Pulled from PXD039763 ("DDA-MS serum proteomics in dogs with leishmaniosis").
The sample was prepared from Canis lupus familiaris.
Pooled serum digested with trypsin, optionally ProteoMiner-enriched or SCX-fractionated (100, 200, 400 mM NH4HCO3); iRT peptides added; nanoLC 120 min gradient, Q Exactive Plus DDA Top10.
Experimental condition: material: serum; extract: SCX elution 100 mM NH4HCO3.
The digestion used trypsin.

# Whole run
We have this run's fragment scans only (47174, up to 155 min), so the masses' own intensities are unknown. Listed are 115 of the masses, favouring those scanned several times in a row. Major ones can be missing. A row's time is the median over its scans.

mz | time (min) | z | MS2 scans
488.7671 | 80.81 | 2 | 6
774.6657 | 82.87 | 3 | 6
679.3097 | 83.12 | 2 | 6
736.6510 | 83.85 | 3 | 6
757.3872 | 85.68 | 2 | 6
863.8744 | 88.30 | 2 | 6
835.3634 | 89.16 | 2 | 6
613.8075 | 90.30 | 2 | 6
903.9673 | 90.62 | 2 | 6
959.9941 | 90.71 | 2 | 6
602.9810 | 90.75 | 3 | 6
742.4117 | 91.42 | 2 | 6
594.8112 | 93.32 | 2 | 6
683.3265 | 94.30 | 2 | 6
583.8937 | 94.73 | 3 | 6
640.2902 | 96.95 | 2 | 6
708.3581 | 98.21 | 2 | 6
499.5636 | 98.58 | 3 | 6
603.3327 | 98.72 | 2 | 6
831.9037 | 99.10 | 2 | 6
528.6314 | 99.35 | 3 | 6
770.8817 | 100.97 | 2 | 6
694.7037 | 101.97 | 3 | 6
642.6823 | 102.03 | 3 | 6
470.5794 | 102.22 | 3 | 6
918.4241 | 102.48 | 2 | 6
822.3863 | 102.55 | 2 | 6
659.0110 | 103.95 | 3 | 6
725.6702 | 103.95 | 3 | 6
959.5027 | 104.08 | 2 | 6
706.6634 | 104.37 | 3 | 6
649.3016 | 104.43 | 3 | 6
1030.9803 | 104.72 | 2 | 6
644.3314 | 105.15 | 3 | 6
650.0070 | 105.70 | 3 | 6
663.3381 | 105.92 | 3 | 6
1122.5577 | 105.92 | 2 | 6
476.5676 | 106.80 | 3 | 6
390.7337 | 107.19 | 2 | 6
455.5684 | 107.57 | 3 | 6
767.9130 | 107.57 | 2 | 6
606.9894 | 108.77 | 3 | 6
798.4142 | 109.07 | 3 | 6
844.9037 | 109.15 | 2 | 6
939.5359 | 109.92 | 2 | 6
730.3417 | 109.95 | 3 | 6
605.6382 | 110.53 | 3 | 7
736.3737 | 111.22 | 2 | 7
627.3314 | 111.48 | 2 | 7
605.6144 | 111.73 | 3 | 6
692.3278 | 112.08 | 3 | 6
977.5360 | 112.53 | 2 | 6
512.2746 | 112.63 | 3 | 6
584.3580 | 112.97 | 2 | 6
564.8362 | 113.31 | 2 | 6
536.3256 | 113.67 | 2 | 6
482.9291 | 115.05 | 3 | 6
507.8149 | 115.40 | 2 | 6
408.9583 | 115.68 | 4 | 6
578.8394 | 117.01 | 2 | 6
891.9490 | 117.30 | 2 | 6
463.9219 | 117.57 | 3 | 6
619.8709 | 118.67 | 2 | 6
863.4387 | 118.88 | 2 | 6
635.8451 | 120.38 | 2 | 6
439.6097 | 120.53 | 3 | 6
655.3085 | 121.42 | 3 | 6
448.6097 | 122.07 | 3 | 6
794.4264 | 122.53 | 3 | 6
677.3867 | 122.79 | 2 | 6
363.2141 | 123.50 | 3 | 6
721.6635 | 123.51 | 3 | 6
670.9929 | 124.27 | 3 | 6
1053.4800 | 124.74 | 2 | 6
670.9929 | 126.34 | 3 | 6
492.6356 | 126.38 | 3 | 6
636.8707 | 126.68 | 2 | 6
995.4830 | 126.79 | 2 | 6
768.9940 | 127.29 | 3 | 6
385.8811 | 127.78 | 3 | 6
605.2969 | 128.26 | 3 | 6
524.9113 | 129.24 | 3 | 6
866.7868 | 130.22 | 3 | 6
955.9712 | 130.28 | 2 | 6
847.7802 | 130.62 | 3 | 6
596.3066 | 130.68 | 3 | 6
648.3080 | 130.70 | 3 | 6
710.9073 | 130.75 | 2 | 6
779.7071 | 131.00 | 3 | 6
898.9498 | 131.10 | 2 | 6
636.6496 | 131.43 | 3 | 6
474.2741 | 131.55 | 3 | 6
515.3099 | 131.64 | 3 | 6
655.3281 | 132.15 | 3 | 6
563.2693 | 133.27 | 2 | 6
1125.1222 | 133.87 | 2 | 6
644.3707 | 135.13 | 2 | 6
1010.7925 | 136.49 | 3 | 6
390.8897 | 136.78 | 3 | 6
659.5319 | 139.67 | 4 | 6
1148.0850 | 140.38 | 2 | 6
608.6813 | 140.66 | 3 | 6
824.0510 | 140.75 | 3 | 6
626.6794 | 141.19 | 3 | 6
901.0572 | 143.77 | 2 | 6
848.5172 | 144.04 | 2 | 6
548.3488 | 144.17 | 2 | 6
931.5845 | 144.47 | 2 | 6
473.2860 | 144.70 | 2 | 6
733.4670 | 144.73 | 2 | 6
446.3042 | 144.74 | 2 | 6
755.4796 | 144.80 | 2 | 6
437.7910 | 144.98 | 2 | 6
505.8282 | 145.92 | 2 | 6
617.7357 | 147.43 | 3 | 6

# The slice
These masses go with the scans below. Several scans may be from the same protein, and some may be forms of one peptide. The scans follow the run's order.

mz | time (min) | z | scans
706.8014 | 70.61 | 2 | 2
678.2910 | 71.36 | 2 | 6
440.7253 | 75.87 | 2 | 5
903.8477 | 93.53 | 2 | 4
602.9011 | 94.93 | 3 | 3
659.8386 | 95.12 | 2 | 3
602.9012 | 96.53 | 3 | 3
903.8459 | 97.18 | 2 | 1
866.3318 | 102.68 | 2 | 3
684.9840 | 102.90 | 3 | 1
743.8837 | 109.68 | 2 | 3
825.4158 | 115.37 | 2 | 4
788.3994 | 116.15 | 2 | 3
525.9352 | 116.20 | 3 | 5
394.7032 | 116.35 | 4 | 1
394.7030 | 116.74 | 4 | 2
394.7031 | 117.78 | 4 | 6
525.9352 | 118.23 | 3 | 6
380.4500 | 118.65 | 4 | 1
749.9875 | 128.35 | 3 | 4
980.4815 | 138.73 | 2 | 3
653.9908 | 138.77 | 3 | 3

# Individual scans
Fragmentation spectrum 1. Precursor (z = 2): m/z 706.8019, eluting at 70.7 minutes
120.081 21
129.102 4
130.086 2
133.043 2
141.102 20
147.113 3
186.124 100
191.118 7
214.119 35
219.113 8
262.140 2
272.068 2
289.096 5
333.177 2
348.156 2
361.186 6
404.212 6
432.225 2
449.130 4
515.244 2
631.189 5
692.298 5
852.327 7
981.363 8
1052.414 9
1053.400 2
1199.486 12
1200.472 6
Potential peptides:
1. [Carbamidomethyl]-GVFAEC[Carbamidomethyl]C[Carbamidomethyl]QAADK [0.70]
Assigned peaks:
  186.124 a2+
  214.119 b2+
  120.081 imm. F
  1199.486 y10+
  1052.414 y9+
  219.113 FA internal
  981.363 y8+
  852.327 y7+
  191.118 FA-CO internal
  361.186 b3+
  404.212 y4+
  692.298 y6+
  289.096 C[Carbamidomethyl]Q internal
  129.102 y1-H2O+
  449.130 C[Carbamidomethyl]C[Carbamidomethyl]Q internal
  147.113 y1+
  262.140 y2+
  515.244 y5-NH3+
  333.177 y3+
  133.043 imm. C(cam)
  348.156 FAE internal
  432.225 b4+
  130.086 y1-NH3+

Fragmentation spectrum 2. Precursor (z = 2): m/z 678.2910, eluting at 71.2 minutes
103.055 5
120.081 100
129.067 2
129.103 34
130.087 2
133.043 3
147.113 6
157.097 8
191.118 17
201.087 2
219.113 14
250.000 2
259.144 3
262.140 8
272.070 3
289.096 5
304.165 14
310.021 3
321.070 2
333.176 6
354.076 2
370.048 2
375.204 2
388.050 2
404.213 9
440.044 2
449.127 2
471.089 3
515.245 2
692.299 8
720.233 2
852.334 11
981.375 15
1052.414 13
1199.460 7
Potential peptides:
1. GVFAEC[Carbamidomethyl]C[Carbamidomethyl]QAADK [0.99]
Assigned peaks:
  120.081 imm. F
  129.103 a2+
  191.118 FA-CO internal
  981.375 y8+
  219.113 FA internal
  304.165 b3+
  1052.414 y9+
  852.334 y7+
  404.213 y4+
  157.097 b2+
  262.140 y2+
  692.299 y6+
  147.113 y1+
  333.176 y3+
  289.096 C[Carbamidomethyl]Q internal
  133.043 imm. C(cam)
  449.127 C[Carbamidomethyl]C[Carbamidomethyl]Q internal
  321.070 C[Carbamidomethyl]C[Carbamidomethyl] internal
  130.087 y1-NH3+
  515.245 y5-NH3+
  201.087 AE internal
  375.204 b4+

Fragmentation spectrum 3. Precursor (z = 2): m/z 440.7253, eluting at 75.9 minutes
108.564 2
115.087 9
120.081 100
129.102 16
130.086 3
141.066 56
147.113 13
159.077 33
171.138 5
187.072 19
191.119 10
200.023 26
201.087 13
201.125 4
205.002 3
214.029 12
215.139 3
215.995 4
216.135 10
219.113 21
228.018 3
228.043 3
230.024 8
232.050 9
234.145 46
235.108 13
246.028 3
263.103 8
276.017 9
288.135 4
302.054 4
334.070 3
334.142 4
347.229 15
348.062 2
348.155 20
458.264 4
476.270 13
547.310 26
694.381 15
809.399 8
Potential peptides:
1. ADFAEISK [0.99]
Assigned peaks:
  120.081 imm. F
  234.145 y2+
  159.077 a2+
  547.310 y5+
  219.113 FA internal
  348.155 FAE internal
  187.072 b2+
  129.102 y1-H2O+
  694.381 y6+
  347.229 y3+
  201.087 AE internal
  147.113 y1+
  235.108 DF-CO internal
  476.270 y4+
  216.135 y2-H2O+
  191.119 FA-CO internal
  263.103 DF internal
  809.399 y7+
  334.142 b3+
  201.125 IS internal
  458.264 y4-H2O+
  130.086 y1-NH3+

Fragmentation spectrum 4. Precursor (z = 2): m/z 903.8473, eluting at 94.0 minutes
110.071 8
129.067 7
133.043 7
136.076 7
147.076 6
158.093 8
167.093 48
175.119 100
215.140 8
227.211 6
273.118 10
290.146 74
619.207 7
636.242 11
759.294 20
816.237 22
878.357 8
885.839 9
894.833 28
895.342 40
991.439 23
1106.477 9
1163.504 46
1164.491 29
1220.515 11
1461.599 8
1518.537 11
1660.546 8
Potential peptides:
1. EC[Carbamidomethyl]C[Carbamidomethyl]H[Carbamidomethyl]GDLLEC[Carbamidomethyl]ADDR [0.65]
2. [Carbamidomethyl]-EC[Carbamidomethyl]C[Carbamidomethyl]HGDLLEC[Carbamidomethyl]ADDR [0.05]
The site of the modification is ambiguous.
Assigned peaks, assuming the first:
  175.119 y1+
  290.146 y2+
  1163.504 y10+
  895.342 prec-NH3++
  894.833 prec-H2O++
  991.439 y8+
  816.237 b6+
  759.294 y12++
  636.242 y5+
  273.118 y2-NH3+
  1106.477 y9+
  878.357 y7+
  158.093 y1-NH3+
  110.071 imm. H
  133.043 imm. C(cam)
  619.207 y5-NH3+

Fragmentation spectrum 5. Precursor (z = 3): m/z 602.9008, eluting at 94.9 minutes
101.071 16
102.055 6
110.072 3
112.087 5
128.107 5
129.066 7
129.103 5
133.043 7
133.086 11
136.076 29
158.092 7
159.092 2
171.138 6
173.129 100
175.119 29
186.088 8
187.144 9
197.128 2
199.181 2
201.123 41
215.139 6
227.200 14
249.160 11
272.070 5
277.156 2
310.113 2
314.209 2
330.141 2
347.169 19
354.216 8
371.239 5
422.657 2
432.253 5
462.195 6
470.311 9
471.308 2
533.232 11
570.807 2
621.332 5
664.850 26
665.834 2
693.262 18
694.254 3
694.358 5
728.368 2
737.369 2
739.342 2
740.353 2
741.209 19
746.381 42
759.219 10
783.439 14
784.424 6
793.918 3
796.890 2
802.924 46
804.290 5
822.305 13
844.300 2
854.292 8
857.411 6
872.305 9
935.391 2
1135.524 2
Potential peptides:
1. EC[Carbamidomethyl]C[Carbamidomethyl]HGDLLEC[Carbamidomethyl]ADD[Carbamidomethyl]R [0.75]
Assigned peaks:
  175.119 y1+
  347.169 y2+
  741.209 b6-H2O+
  693.262 y5+
  822.305 y6+
  533.232 y4+
  759.219 b6+
  872.305 b7+
  854.292 b7-H2O+
  133.043 imm. C(cam)
  158.092 y1-NH3+
  102.055 a1+
  462.195 y3+
  272.070 b2-H2O+
  804.290 y6-H2O+
  112.087 imm. R-NH3
  110.072 imm. H
  330.141 y2-NH3+
  310.113 HGD internal
  935.391 y7+

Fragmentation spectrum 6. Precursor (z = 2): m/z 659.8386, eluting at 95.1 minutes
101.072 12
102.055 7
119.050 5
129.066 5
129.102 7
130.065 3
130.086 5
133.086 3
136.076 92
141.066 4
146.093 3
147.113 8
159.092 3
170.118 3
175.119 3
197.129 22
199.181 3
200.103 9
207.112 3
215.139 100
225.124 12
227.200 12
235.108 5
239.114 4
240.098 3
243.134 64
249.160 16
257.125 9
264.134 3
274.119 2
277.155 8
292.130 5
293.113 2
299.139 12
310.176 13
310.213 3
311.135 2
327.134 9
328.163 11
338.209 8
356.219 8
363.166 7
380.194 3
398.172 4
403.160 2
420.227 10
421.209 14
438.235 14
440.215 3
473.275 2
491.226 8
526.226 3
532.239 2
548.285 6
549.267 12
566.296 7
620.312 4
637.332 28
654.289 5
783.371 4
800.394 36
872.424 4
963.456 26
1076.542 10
Potential peptides:
1. ELLYYAQQYK [0.99]
Assigned peaks:
  215.139 a2+
  136.076 imm. Y
  243.134 b2+
  800.394 y6+
  637.332 y5+
  963.456 y7+
  249.160 LY-CO internal
  421.209 y3-NH3+
  438.235 y3+
  310.176 y2+
  225.124 b2-H2O+
  549.267 y4-NH3+
  299.139 YY-CO internal
  101.072 imm. Q
  328.163 AQQ internal
  420.227 y3-H2O+
  1076.542 y8+
  257.125 QQ internal
  327.134 YY internal
  200.103 AQ internal
  277.155 LY internal
  491.226 YAQQ internal
  147.113 y1+
  356.219 b3+
  338.209 b3-H2O+
  363.166 YAQ internal
  102.055 a1+
  129.102 y1-H2O+
  566.296 y4+
  548.285 y4-H2O+
  235.108 YA internal
  130.086 y1-NH3+
  292.130 QY internal
  398.172 YYA internal
  783.371 y6-NH3+
  440.215 LYY internal
  207.112 YA-CO internal
  264.134 QY-CO internal

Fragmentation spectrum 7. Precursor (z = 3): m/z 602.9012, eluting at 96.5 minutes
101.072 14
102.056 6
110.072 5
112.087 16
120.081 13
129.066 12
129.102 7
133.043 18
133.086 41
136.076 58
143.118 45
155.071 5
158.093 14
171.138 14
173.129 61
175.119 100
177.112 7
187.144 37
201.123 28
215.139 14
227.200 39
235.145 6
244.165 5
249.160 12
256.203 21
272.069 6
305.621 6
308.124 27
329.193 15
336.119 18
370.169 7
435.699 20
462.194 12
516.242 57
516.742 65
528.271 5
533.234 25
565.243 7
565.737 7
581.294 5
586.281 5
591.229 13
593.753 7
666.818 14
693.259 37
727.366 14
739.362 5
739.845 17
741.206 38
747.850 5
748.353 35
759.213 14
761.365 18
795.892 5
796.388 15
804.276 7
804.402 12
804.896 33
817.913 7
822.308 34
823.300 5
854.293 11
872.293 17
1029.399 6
Potential peptides:
1. EC[Carbamidomethyl]C[Carbamidomethyl]HGDLLEC[Carbamidomethyl]AD[Carbamidomethyl]DR [0.40]
2. EC[Carbamidomethyl]C[Carbamidomethyl]HGDLLEC[Carbamidomethyl]ADD[Carbamidomethyl]R [0.35]
The site of the modification is ambiguous.
Assigned peaks, assuming the first:
  175.119 y1+
  741.206 b6-H2O+
  693.259 y5+
  822.308 y6+
  533.234 y4+
  133.043 imm. C(cam)
  872.293 b7+
  112.087 imm. R-NH3
  759.213 b6+
  158.093 y1-NH3+
  462.194 y3+
  854.293 b7-H2O+
  102.056 a1+
  272.069 b2-H2O+
  110.072 imm. H

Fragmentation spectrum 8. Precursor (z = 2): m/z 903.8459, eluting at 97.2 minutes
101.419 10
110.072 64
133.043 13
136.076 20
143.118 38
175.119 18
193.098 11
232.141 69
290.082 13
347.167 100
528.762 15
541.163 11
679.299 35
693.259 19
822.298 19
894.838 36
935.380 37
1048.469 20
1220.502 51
Potential peptides:
1. EC[Carbamidomethyl]C[Carbamidomethyl]HGDLLEC[Carbamidomethyl]ADD[Carbamidomethyl]R [0.70]
Assigned peaks:
  347.167 y2+
  110.072 imm. H
  1220.502 y10+
  935.380 y7+
  894.838 prec-H2O++
  679.299 y11++
  1048.469 y8+
  693.259 y5+
  822.298 y6+
  175.119 y1+
  290.082 b2+
  133.043 imm. C(cam)

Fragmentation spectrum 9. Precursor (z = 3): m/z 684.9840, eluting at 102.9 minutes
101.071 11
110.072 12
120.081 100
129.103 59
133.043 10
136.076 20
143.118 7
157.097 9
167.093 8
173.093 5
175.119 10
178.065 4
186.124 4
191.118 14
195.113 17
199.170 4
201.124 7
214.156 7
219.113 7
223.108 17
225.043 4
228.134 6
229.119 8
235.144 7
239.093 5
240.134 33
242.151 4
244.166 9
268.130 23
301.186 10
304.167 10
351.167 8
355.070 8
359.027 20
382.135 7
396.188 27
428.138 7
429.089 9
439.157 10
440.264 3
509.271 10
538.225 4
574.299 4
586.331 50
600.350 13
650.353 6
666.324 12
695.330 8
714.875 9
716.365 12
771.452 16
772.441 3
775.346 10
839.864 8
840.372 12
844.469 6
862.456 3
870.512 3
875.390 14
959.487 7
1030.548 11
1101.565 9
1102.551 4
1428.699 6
Compared with scan 2, this peptide measures about 697.36 Da heavier. Shared peaks include that scan's b2+ and b3+. Shifted by that mass: scan 2's y1+ to 844.469 (y8+ here), y2+ to 959.487 (y9+ here), y3+ to 1030.548 (y10+ here), y4+ to 1101.565 (y11+ here).
Potential peptides:
1. GVFAEC[Carbamidomethyl]C[Carbamidomethyl]QAADKAAC[Carbamidomethyl]LGPK [0.99]
Assigned peaks:
  120.081 imm. F
  129.103 a2+
  875.390 y16++
  840.372 y15++ isotope
  716.365 y7+
  101.071 imm. Q
  1030.548 y10+
  304.167 b3+
  301.186 y3+
  775.346 y14++
  133.043 imm. C(cam)
  1101.565 y11+
  244.166 y2+
  157.097 b2+
  839.864 y15++
  695.330 y13++
  959.487 y9+
  844.469 y8+
  574.299 y5+

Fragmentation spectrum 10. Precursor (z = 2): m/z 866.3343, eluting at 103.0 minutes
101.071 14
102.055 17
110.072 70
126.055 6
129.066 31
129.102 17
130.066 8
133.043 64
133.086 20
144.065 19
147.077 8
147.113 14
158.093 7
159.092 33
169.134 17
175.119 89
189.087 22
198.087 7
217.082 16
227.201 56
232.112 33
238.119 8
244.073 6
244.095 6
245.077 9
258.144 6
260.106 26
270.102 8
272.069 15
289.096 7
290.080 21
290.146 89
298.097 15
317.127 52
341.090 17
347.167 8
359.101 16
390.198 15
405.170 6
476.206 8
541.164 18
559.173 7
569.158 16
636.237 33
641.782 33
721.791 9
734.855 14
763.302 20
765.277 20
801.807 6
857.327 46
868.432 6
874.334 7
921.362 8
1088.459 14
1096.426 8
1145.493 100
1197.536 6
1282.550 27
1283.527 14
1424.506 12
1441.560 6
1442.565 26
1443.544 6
Potential peptides:
1. EC[Carbamidomethyl]C[Carbamidomethyl]HGD[Dehydrated]LLEC[Carbamidomethyl]ADDR [0.85]
Assigned peaks:
  1145.493 y10+
  290.146 y2+
  175.119 y1+
  110.072 imm. H
  133.043 imm. C(cam)
  857.327 prec-H2O++
  636.237 y5+
  641.782 y11++
  1282.550 y11+
  1442.565 y12+
  290.080 b2+
  765.277 y6+
  102.055 a1+
  569.158 b4-H2O+
  298.097 C[Carbamidomethyl]H internal
  272.069 b2-H2O+
  1088.459 y9+
  1424.506 b12-H2O+
  721.791 y12++
  476.206 y4+
  270.102 C[Carbamidomethyl]H-CO internal
  1096.426 b9+
  158.093 y1-NH3+
  405.170 y3+
  801.807 y13++

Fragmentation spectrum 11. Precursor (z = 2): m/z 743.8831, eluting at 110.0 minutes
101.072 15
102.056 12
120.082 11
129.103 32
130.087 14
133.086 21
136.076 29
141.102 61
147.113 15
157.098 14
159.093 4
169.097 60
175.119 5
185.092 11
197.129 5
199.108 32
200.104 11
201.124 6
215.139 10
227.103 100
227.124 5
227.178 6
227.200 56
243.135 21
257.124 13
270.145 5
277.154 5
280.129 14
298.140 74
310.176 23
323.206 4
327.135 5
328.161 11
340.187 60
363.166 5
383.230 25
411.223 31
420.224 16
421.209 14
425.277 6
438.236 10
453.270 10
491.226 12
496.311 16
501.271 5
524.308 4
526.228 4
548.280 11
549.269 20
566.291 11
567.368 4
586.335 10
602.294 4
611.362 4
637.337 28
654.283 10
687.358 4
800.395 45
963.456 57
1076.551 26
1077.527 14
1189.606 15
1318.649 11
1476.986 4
Against scan 6, this peptide measures about 168.09 Da heavier. The peaks in common include that scan's y1+, y2+, y3+, y4+, y5+, y6+, y7+ and y8+. Shifted by that mass: that scan's b2+ to 411.223 (b4+ here), b3+ to 524.308 (b5+ here).
Potential peptides:
1. APELLYYAQQYK [0.99]
Assigned peaks:
  227.103 PE internal
  298.140 b3+
  141.102 a2+
  169.097 b2+
  340.187 PEL internal
  963.456 y7+
  800.395 y6+
  129.103 y1-H2O+
  199.108 PE-CO internal
  411.223 b4+
  136.076 imm. Y
  637.337 y5+
  1076.551 y8+
  383.230 a4+
  310.176 y2+
  243.135 EL internal
  549.269 y4-NH3+
  496.311 a5+
  420.224 y3-H2O+
  147.113 y1+
  101.072 imm. Q
  280.129 b3-H2O+
  421.209 y3-NH3+
  130.087 y1-NH3+
  257.124 QQ internal
  102.056 imm. E
  491.226 YAQQ internal
  566.291 y4+
  328.161 AQQ internal
  548.280 y4-H2O+
  200.104 AQ internal
  438.236 y3+
  453.270 PELL internal
  215.139 EL-CO internal
  227.178 LL internal
  363.166 YAQ internal
  277.154 LY internal
  270.145 a3+
  327.135 YY internal
  524.308 b5+
  526.228 YYAQ internal

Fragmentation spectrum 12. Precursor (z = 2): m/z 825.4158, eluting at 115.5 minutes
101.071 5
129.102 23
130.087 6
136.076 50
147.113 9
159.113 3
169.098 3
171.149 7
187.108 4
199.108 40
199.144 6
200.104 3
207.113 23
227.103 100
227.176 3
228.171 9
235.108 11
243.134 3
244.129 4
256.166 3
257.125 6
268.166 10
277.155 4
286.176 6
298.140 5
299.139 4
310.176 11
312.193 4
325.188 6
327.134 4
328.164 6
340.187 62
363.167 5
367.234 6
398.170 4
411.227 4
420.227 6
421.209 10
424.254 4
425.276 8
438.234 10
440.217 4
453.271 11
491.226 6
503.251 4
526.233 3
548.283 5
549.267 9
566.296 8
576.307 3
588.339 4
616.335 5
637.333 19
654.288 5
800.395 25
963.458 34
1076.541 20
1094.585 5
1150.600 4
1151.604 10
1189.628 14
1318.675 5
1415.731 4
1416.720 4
Compared with scan 11, this peptide measures about 163.07 Da heavier. The peaks in common include scan 11's y1+, y2+, y3+, y4+, y5+, y6+, y7+ and y8+.
Potential peptides:
1. YAPELLYYAQQYK [0.99]
Assigned peaks:
  340.187 PEL internal
  136.076 imm. Y
  963.458 y7+
  800.395 y6+
  207.113 a2+
  129.102 y1-H2O+
  1076.541 y8+
  637.333 y5+
  1189.628 y9+
  453.271 PELL internal
  310.176 y2+
  235.108 b2+
  438.234 y3+
  421.209 y3-NH3+
  549.267 y4-NH3+
  147.113 y1+
  566.296 y4+
  130.087 y1-NH3+
  420.227 y3-H2O+
  328.164 AQQ internal
  491.226 YAQQ internal
  101.071 imm. Q
  1318.675 y10+
  298.140 APE internal
  548.283 y4-H2O+
  616.335 PELLY internal
  363.167 YAQ internal
  1415.731 y11+
  440.217 LYY internal
  411.227 APEL internal
  398.170 YYA internal
  526.233 YYAQ internal

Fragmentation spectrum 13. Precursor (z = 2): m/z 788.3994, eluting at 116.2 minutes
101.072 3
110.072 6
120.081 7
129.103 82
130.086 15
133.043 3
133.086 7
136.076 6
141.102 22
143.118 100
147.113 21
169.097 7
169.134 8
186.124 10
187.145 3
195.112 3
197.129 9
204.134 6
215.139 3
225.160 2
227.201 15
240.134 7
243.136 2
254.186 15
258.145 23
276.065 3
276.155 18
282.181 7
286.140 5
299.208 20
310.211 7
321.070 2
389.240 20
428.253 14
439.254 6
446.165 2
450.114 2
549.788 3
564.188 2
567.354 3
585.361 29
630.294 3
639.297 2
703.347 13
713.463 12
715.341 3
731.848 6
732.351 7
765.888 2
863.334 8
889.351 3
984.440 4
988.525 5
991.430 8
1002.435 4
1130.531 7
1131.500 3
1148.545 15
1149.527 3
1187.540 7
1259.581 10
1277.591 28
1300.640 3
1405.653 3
Potential peptides:
1. [Carbamidomethyl]-LKEC[Carbamidomethyl]C[Carbamidomethyl]DKPVLEK [0.65]
2. LK[Carbamidomethyl]EC[Carbamidomethyl]C[Carbamidomethyl]DKPVLEK [0.05]
The site of the modification is ambiguous.
Assigned peaks, assuming the first:
  143.118 a1+
  129.103 y1-H2O+
  585.361 y5+
  1277.591 y10+
  258.145 y2-H2O+
  147.113 y1+
  389.240 y3+
  299.208 b2+
  276.155 y2+
  130.086 y1-NH3+
  1148.545 y9+
  428.253 b3+
  703.347 y11++
  713.463 y6+
  1259.581 y10-H2O+
  197.129 PV internal
  169.134 PV-CO internal
  991.430 b7+
  863.334 b6+
  1187.540 b9+
  282.181 b2-NH3+
  310.211 PVL internal
  1130.531 y9-H2O+
  439.254 PVLE internal
  988.525 y8+
  215.139 LE-CO internal
  133.043 imm. C(cam)
  567.354 y5-H2O+
  715.341 b11++
  1300.640 b10+
  1131.500 y9-NH3+
  276.065 C[Carbamidomethyl]D internal
  630.294 y10-H2O++
  450.114 EC[Carbamidomethyl]C[Carbamidomethyl] internal
  564.188 C[Carbamidomethyl]C[Carbamidomethyl]DK internal
  321.070 C[Carbamidomethyl]C[Carbamidomethyl] internal
  639.297 y10++
  243.136 LE internal

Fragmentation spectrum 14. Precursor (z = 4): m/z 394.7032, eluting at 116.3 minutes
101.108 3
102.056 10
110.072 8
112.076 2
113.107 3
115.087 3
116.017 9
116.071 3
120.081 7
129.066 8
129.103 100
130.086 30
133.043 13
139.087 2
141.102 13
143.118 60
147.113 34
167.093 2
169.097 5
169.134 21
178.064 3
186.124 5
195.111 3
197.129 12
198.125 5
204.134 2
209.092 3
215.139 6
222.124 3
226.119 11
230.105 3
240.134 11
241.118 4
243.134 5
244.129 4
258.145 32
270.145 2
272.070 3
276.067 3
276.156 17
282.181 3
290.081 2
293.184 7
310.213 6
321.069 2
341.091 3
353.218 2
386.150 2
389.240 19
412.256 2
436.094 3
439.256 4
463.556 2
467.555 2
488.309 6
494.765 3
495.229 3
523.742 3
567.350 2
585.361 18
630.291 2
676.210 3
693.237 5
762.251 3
Potential peptides:
1. [Carbamidomethyl]-LKEC[Carbamidomethyl]C[Carbamidomethyl]DKPVLEK [0.65]
Assigned peaks:
  129.103 y1-H2O+
  143.118 a1+
  147.113 y1+
  258.145 y2-H2O+
  130.086 y1-NH3+
  169.134 PV-CO internal
  389.240 y3+
  585.361 y5+
  276.156 y2+
  133.043 imm. C(cam)
  141.102 b2-H2O++
  197.129 PV internal
  102.056 imm. E
  293.184 y5++
  310.213 PVL internal
  215.139 LE-CO internal
  488.309 y4+
  243.134 LE internal
  439.256 PVLE internal
  244.129 DK internal
  276.067 C[Carbamidomethyl]D internal
  272.070 EC[Carbamidomethyl]-H2O internal
  282.181 b2-NH3+
  494.765 y8++
  101.108 imm. K
  436.094 C[Carbamidomethyl]C[Carbamidomethyl]D internal
  630.291 y10-H2O++
  321.069 C[Carbamidomethyl]C[Carbamidomethyl] internal
  290.081 EC[Carbamidomethyl] internal
  567.350 y5-H2O+

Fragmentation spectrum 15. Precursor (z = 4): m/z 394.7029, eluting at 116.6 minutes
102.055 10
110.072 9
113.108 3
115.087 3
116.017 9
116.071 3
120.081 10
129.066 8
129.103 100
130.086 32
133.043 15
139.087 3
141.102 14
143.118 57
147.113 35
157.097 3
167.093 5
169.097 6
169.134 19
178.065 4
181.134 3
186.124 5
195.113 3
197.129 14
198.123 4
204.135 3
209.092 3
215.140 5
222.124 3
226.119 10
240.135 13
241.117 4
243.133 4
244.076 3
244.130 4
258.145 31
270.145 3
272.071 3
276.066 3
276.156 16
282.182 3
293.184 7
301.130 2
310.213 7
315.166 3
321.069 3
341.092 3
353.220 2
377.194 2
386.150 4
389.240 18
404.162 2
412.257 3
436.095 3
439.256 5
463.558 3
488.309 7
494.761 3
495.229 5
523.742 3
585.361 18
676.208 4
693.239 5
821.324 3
Potential peptides:
1. [Carbamidomethyl]-LKEC[Carbamidomethyl]C[Carbamidomethyl]DKPVLEK [0.65]
Assigned peaks:
  129.103 y1-H2O+
  143.118 a1+
  147.113 y1+
  130.086 y1-NH3+
  258.145 y2-H2O+
  585.361 y5+
  389.240 y3+
  276.156 y2+
  133.043 imm. C(cam)
  141.102 b2-H2O++
  102.055 imm. E
  310.213 PVL internal
  488.309 y4+
  293.184 y5++
  439.256 PVLE internal
  436.095 C[Carbamidomethyl]C[Carbamidomethyl]D internal
  282.182 b2-NH3+
  494.761 y8++
  404.162 C[Carbamidomethyl]DK internal

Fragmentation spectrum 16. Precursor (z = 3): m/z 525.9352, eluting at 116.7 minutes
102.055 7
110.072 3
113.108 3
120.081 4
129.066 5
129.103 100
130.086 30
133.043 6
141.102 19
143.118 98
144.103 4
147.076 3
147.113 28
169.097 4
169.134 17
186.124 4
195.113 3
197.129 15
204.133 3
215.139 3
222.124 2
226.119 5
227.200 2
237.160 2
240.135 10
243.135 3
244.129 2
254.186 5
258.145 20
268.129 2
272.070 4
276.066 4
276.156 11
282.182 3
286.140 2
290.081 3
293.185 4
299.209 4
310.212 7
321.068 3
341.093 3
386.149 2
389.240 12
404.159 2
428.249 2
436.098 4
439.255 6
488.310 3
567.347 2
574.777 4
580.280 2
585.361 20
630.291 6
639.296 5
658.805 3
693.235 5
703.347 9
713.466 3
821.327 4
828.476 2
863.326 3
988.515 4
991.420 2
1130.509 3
Potential peptides:
1. [Carbamidomethyl]-LKEC[Carbamidomethyl]C[Carbamidomethyl]DKPVLEK [0.85]
Assigned peaks:
  129.103 y1-H2O+
  143.118 a1+
  130.086 y1-NH3+
  147.113 y1+
  585.361 y5+
  258.145 y2-H2O+
  141.102 b2-H2O++
  169.134 PV-CO internal
  197.129 PV internal
  389.240 y3+
  276.156 y2+
  703.347 y11++
  102.055 imm. E
  310.212 PVL internal
  630.291 y10-H2O++
  439.255 PVLE internal
  133.043 imm. C(cam)
  639.296 y10++
  299.209 b2+
  276.066 C[Carbamidomethyl]D internal
  293.185 y5++
  436.098 C[Carbamidomethyl]C[Carbamidomethyl]D internal
  988.515 y8+
  574.777 y9++
  272.070 EC[Carbamidomethyl]-H2O internal
  713.466 y6+
  290.081 EC[Carbamidomethyl] internal
  282.182 b2-NH3+
  243.135 LE internal
  488.310 y4+
  215.139 LE-CO internal
  321.068 C[Carbamidomethyl]C[Carbamidomethyl] internal
  428.249 b3+
  567.347 y5-H2O+
  828.476 y7+
  404.159 C[Carbamidomethyl]DK internal
  244.129 DK internal

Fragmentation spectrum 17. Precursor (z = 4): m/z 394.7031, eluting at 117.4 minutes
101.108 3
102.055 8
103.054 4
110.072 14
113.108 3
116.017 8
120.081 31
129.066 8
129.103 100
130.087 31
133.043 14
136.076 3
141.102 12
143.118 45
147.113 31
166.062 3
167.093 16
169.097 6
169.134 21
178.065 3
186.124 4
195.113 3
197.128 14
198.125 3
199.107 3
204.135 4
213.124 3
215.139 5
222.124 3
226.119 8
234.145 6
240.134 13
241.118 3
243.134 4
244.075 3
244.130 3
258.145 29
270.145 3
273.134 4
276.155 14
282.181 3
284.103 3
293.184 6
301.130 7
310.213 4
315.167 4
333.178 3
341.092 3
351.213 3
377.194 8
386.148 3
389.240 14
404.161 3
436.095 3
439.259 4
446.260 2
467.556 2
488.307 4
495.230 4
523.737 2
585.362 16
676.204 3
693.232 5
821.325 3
Potential peptides: none found

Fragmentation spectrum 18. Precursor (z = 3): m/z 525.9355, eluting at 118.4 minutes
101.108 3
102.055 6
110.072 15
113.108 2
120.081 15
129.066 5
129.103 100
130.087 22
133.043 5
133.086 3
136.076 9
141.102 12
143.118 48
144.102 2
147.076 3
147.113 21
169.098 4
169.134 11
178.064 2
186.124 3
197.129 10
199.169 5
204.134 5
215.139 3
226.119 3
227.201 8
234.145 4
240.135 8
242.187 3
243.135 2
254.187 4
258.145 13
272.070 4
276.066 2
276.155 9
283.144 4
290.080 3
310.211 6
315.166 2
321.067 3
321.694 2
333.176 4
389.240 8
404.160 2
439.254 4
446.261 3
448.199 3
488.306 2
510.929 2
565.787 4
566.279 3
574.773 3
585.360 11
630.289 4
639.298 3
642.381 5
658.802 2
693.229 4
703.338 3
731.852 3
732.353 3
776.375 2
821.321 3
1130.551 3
The same precursor as scan 16, but 2 min later. Shared peaks include that scan's y1+, y2+, y3+, y4+, y5+, y9++, y10++ and y11++.
Potential peptides:
1. [Carbamidomethyl]-LKEC[Carbamidomethyl]C[Carbamidomethyl]DKPVLEK [0.60]
2. LKE[Carbamidomethyl]C[Carbamidomethyl]C[Carbamidomethyl]DKPVLEK [0.05]
The site of the modification is ambiguous.
Assigned peaks, assuming the first:
  129.103 y1-H2O+
  143.118 a1+
  130.087 y1-NH3+
  147.113 y1+
  258.145 y2-H2O+
  141.102 b2-H2O++
  585.360 y5+
  276.155 y2+
  389.240 y3+
  102.055 imm. E
  310.211 PVL internal
  133.043 imm. C(cam)
  630.289 y10-H2O++
  439.254 PVLE internal
  703.338 y11++
  639.298 y10++
  101.108 imm. K
  574.773 y9++
  404.160 C[Carbamidomethyl]DK internal
  488.306 y4+

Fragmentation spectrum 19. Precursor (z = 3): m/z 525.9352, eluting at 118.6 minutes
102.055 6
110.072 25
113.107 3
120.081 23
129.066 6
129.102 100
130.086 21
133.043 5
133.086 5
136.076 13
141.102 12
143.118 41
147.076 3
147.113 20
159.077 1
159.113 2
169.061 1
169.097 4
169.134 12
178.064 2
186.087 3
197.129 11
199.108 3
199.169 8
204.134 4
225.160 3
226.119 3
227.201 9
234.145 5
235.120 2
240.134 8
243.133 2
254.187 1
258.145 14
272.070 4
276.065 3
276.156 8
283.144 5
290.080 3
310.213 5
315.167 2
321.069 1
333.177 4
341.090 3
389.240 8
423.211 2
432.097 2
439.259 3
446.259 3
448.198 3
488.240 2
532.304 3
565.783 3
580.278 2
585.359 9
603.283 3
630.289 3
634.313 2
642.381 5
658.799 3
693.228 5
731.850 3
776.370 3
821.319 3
Potential peptides:
1. LKEC[Carbamidomethyl]C[Carbamidomethyl]D[Carbamidomethyl]KPVLEK [0.15]
2. LKEC[Carbamidomethyl]C[Carbamidomethyl]DK[Carbamidomethyl]PVLEK [0.10]
3. LKEC[Carbamidomethyl]C[Carbamidomethyl]DKPVLE[Carbamidomethyl]K [0.05]
The site of the modification is ambiguous.
Assigned peaks, assuming the first:
  129.102 y1-H2O+
  130.086 y1-NH3+
  147.113 y1+
  258.145 y2-H2O+
  585.359 y5+
  389.240 y3+
  276.156 y2+
  102.055 imm. E
  133.043 imm. C(cam)
  658.799 y10-H2O++
  603.283 y9++
  731.850 y11++
  225.160 b2-NH3+
  488.240 y11+++

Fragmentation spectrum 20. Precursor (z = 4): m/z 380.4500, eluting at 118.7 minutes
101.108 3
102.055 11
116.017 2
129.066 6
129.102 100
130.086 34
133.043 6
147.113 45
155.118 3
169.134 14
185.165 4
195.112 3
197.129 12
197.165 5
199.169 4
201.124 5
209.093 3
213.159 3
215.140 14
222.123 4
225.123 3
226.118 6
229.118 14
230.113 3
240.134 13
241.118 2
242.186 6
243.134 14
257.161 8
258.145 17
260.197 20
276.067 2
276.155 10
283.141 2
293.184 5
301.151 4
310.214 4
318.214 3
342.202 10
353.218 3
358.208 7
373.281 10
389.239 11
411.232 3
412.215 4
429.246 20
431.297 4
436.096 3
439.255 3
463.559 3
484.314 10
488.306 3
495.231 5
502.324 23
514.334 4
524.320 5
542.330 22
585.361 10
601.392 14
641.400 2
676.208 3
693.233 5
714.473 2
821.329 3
Compared with scan 16, this peptide measures about 57.01 Da lighter. Recurring here: that scan's y1+, y2+, y3+, y4+, y5+ and y5++.
Potential peptides:
1. LKEC[Carbamidomethyl]C[Carbamidomethyl]DKPVLEK [0.90]
Assigned peaks:
  129.102 y1-H2O+
  147.113 y1+
  130.086 y1-NH3+
  258.145 y2-H2O+
  389.239 y3+
  102.055 imm. E
  585.361 y5+
  276.155 y2+
  342.202 VLE internal
  133.043 imm. C(cam)
  242.186 b2+
  293.184 y5++
  310.214 PVL internal
  488.306 y4+
  436.096 C[Carbamidomethyl]C[Carbamidomethyl]D internal
  101.108 imm. K
  353.218 b3-H2O+
  439.255 PVLE internal

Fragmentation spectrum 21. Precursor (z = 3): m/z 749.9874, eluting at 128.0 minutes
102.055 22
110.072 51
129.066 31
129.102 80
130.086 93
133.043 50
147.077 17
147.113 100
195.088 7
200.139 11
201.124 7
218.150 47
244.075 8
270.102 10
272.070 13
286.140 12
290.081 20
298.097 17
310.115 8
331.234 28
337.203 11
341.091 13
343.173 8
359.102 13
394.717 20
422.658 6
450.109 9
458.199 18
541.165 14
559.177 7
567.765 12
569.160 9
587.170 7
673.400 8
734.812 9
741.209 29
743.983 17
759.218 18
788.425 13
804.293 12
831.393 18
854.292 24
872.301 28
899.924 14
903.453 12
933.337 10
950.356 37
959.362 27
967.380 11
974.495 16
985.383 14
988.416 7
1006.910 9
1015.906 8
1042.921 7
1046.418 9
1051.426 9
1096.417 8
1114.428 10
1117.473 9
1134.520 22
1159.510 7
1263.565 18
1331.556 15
Potential peptides:
1. EC[Carbamidomethyl]C[Carbamidomethyl]HGDLLEC[Carbamidomethyl]ADDRADLAK [0.99]
Assigned peaks:
  147.113 y1+
  130.086 y1-NH3+
  129.102 y1-H2O+
  110.072 imm. H
  133.043 imm. C(cam)
  218.150 y2+
  950.356 b16-H2O++
  741.209 b6-H2O+
  872.301 b7+
  331.234 y3+
  959.362 b16++
  854.292 b7-H2O+
  102.055 a1+
  1134.520 y10+
  290.081 b2+
  394.717 y7++
  1263.565 y11+
  831.393 y15++
  458.199 ADDR internal
  759.218 b6+
  743.983 prec-H2O+++
  298.097 C[Carbamidomethyl]H internal
  974.495 y9+
  899.924 y16++
  985.383 b8+
  788.425 y7+
  272.070 b2-H2O+
  286.140 GDL internal
  903.453 y8+
  567.765 y10++
  967.380 b8-H2O+
  337.203 y6++
  200.139 y2-H2O+
  270.102 C[Carbamidomethyl]H-CO internal
  1114.428 b9+
  569.160 b4-H2O+
  1051.426 b18++
  450.109 b3+
  673.400 y6+
  1015.906 b17++
  343.173 DRA internal
  310.115 HGD internal
  1096.417 b9-H2O+
  201.124 y2-NH3+
  559.177 a4+
  587.170 b4+
  195.088 HG internal

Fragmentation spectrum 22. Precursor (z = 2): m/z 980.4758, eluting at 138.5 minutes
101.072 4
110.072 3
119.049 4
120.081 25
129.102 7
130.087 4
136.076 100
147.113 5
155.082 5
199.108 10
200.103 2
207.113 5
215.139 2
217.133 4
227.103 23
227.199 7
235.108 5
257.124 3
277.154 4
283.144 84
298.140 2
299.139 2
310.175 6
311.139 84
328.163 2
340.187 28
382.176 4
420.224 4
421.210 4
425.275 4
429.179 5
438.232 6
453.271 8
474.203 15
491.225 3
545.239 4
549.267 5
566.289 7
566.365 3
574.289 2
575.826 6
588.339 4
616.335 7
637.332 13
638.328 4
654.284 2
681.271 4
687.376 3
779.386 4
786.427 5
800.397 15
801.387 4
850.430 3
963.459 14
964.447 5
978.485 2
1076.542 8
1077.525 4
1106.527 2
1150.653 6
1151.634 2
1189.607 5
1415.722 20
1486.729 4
Compared with scan 12, the neutral mass is about 310.12 Da heavier. The peaks in common include that scan's y2+, y3+, y4+, y5+, y6+, y7+, y8+ and y11+. Shifted by that mass: that scan's b2+ to 545.239 (b4+ here).
Potential peptides:
1. YFYAPELLYYAQQYK [0.90]
Assigned peaks:
  136.076 imm. Y
  311.139 b2+
  283.144 a2+
  340.187 PEL internal
  120.081 imm. F
  227.103 PE internal
  1415.722 y11+
  800.397 y6+
  474.203 b3+
  963.459 y7+
  637.332 y5+
  199.108 PE-CO internal
  1076.542 y8+
  453.271 PELL internal
  566.289 y4+
  129.102 y1-H2O+
  616.335 PELLY internal
  310.175 y2+
  438.232 y3+
  207.113 YA-CO internal
  549.267 y4-NH3+
  147.113 y1+
  235.108 YA internal
  130.087 y1-NH3+
  421.210 y3-NH3+
  277.154 LY internal
  382.176 FYA internal
  420.224 y3-H2O+
  101.072 imm. Q
  545.239 b4+
  257.124 QQ internal
  491.225 YAQQ internal
  200.103 AQ internal
  298.140 APE internal
  328.163 AQQ internal

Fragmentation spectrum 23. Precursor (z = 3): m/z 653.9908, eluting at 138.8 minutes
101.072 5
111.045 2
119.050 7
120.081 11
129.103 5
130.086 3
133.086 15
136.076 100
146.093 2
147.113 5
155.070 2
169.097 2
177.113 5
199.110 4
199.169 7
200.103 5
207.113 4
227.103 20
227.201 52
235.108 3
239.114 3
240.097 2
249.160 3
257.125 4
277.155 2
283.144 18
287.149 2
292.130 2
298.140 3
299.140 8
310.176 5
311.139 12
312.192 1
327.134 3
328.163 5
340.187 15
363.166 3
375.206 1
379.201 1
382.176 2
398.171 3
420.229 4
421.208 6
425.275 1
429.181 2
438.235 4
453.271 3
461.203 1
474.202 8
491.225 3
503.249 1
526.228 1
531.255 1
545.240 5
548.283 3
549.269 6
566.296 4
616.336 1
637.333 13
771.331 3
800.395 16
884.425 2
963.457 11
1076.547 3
The same neutral mass as scan 22, in a different charge state and at about the same time. The peaks in common include that scan's y1+, y2+, y3+, y4+, y5+, y6+, y7+ and y8+.
Potential peptides:
1. YFYAPELLYYAQQYK [0.99]
Assigned peaks:
  136.076 imm. Y
  227.103 PE internal
  283.144 a2+
  800.395 y6+
  340.187 PEL internal
  637.333 y5+
  311.139 b2+
  120.081 imm. F
  963.457 y7+
  474.202 b3+
  299.140 YY-CO internal
  549.269 y4-NH3+
  421.208 y3-NH3+
  310.176 y2+
  545.240 b4+
  101.072 imm. Q
  200.103 AQ internal
  328.163 AQQ internal
  147.113 y1+
  129.103 y1-H2O+
  438.235 y3+
  199.110 PE-CO internal
  257.125 QQ internal
  566.296 y4+
  207.113 YA-CO internal
  327.134 YY internal
  249.160 LY-CO internal
  235.108 YA internal
  363.166 YAQ internal
  548.283 y4-H2O+
  491.225 YAQQ internal
  298.140 APE internal
  771.331 b6+
  1076.547 y8+
  130.086 y1-NH3+
  453.271 PELL internal
  398.171 YYA internal
  382.176 FYA internal
  277.155 LY internal
  292.130 QY internal
  884.425 b7+
  169.097 AP internal
  616.336 PELLY internal
  461.203 YAPE internal
  526.228 YYAQ internal

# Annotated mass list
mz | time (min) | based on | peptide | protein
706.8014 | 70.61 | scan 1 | [Carbamidomethyl]-GVFAEC[Carbamidomethyl]C[Carbamidomethyl]QAADK (uncertain) | ALB, if the peptide is right
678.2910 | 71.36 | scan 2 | GVFAEC[Carbamidomethyl]C[Carbamidomethyl]QAADK | ALB
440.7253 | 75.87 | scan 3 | ADFAEISK | ALB
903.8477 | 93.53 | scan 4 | EC[Carbamidomethyl]C[Carbamidomethyl]H[Carbamidomethyl]GDLLEC[Carbamidomethyl]ADDR (uncertain) | ALB, if the peptide is right
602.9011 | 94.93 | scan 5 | EC[Carbamidomethyl]C[Carbamidomethyl]HGDLLEC[Carbamidomethyl]ADD[Carbamidomethyl]R (uncertain) | ALB, if the peptide is right
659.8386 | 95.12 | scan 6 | ELLYYAQQYK | ALB
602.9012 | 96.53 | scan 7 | EC[Carbamidomethyl]C[Carbamidomethyl]HGDLLEC[Carbamidomethyl]AD[Carbamidomethyl]DR (only a guess) | ALB, if the peptide is right
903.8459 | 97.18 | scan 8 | EC[Carbamidomethyl]C[Carbamidomethyl]HGDLLEC[Carbamidomethyl]ADD[Carbamidomethyl]R (uncertain) | ALB, if the peptide is right
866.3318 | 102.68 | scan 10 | EC[Carbamidomethyl]C[Carbamidomethyl]HGD[Dehydrated]LLEC[Carbamidomethyl]ADDR | ALB
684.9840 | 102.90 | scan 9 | GVFAEC[Carbamidomethyl]C[Carbamidomethyl]QAADKAAC[Carbamidomethyl]LGPK | ALB
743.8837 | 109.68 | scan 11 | APELLYYAQQYK | ALB
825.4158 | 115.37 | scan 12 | YAPELLYYAQQYK | ALB
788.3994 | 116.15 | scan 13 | [Carbamidomethyl]-LKEC[Carbamidomethyl]C[Carbamidomethyl]DKPVLEK (uncertain) | ALB, if the peptide is right
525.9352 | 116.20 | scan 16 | [Carbamidomethyl]-LKEC[Carbamidomethyl]C[Carbamidomethyl]DKPVLEK | ALB
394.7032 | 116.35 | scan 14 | [Carbamidomethyl]-LKEC[Carbamidomethyl]C[Carbamidomethyl]DKPVLEK (uncertain) | ALB, if the peptide is right
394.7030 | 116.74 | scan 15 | [Carbamidomethyl]-LKEC[Carbamidomethyl]C[Carbamidomethyl]DKPVLEK (uncertain) | ALB, if the peptide is right
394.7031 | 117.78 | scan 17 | unknown | -
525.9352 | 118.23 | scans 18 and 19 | [Carbamidomethyl]-LKEC[Carbamidomethyl]C[Carbamidomethyl]DKPVLEK (uncertain) | ALB, if the peptide is right
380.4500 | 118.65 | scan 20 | LKEC[Carbamidomethyl]C[Carbamidomethyl]DKPVLEK | ALB
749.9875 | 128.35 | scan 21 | EC[Carbamidomethyl]C[Carbamidomethyl]HGDLLEC[Carbamidomethyl]ADDRADLAK | ALB
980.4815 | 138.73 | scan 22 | YFYAPELLYYAQQYK | ALB
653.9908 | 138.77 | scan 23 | YFYAPELLYYAQQYK | ALB

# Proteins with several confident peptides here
- Scans 2, 3, 6, 9, 10, 11, 12, 16, 20, 21, 22 and 23: 10 peptides of Albumin (ALB, P49822). These scans cover residues 172-205, 250-257, 268-286 and 299-310 of its 608 residues. Scans 1, 4, 5, 7, 8, 13, 14, 15, 18 and 19 may belong here too.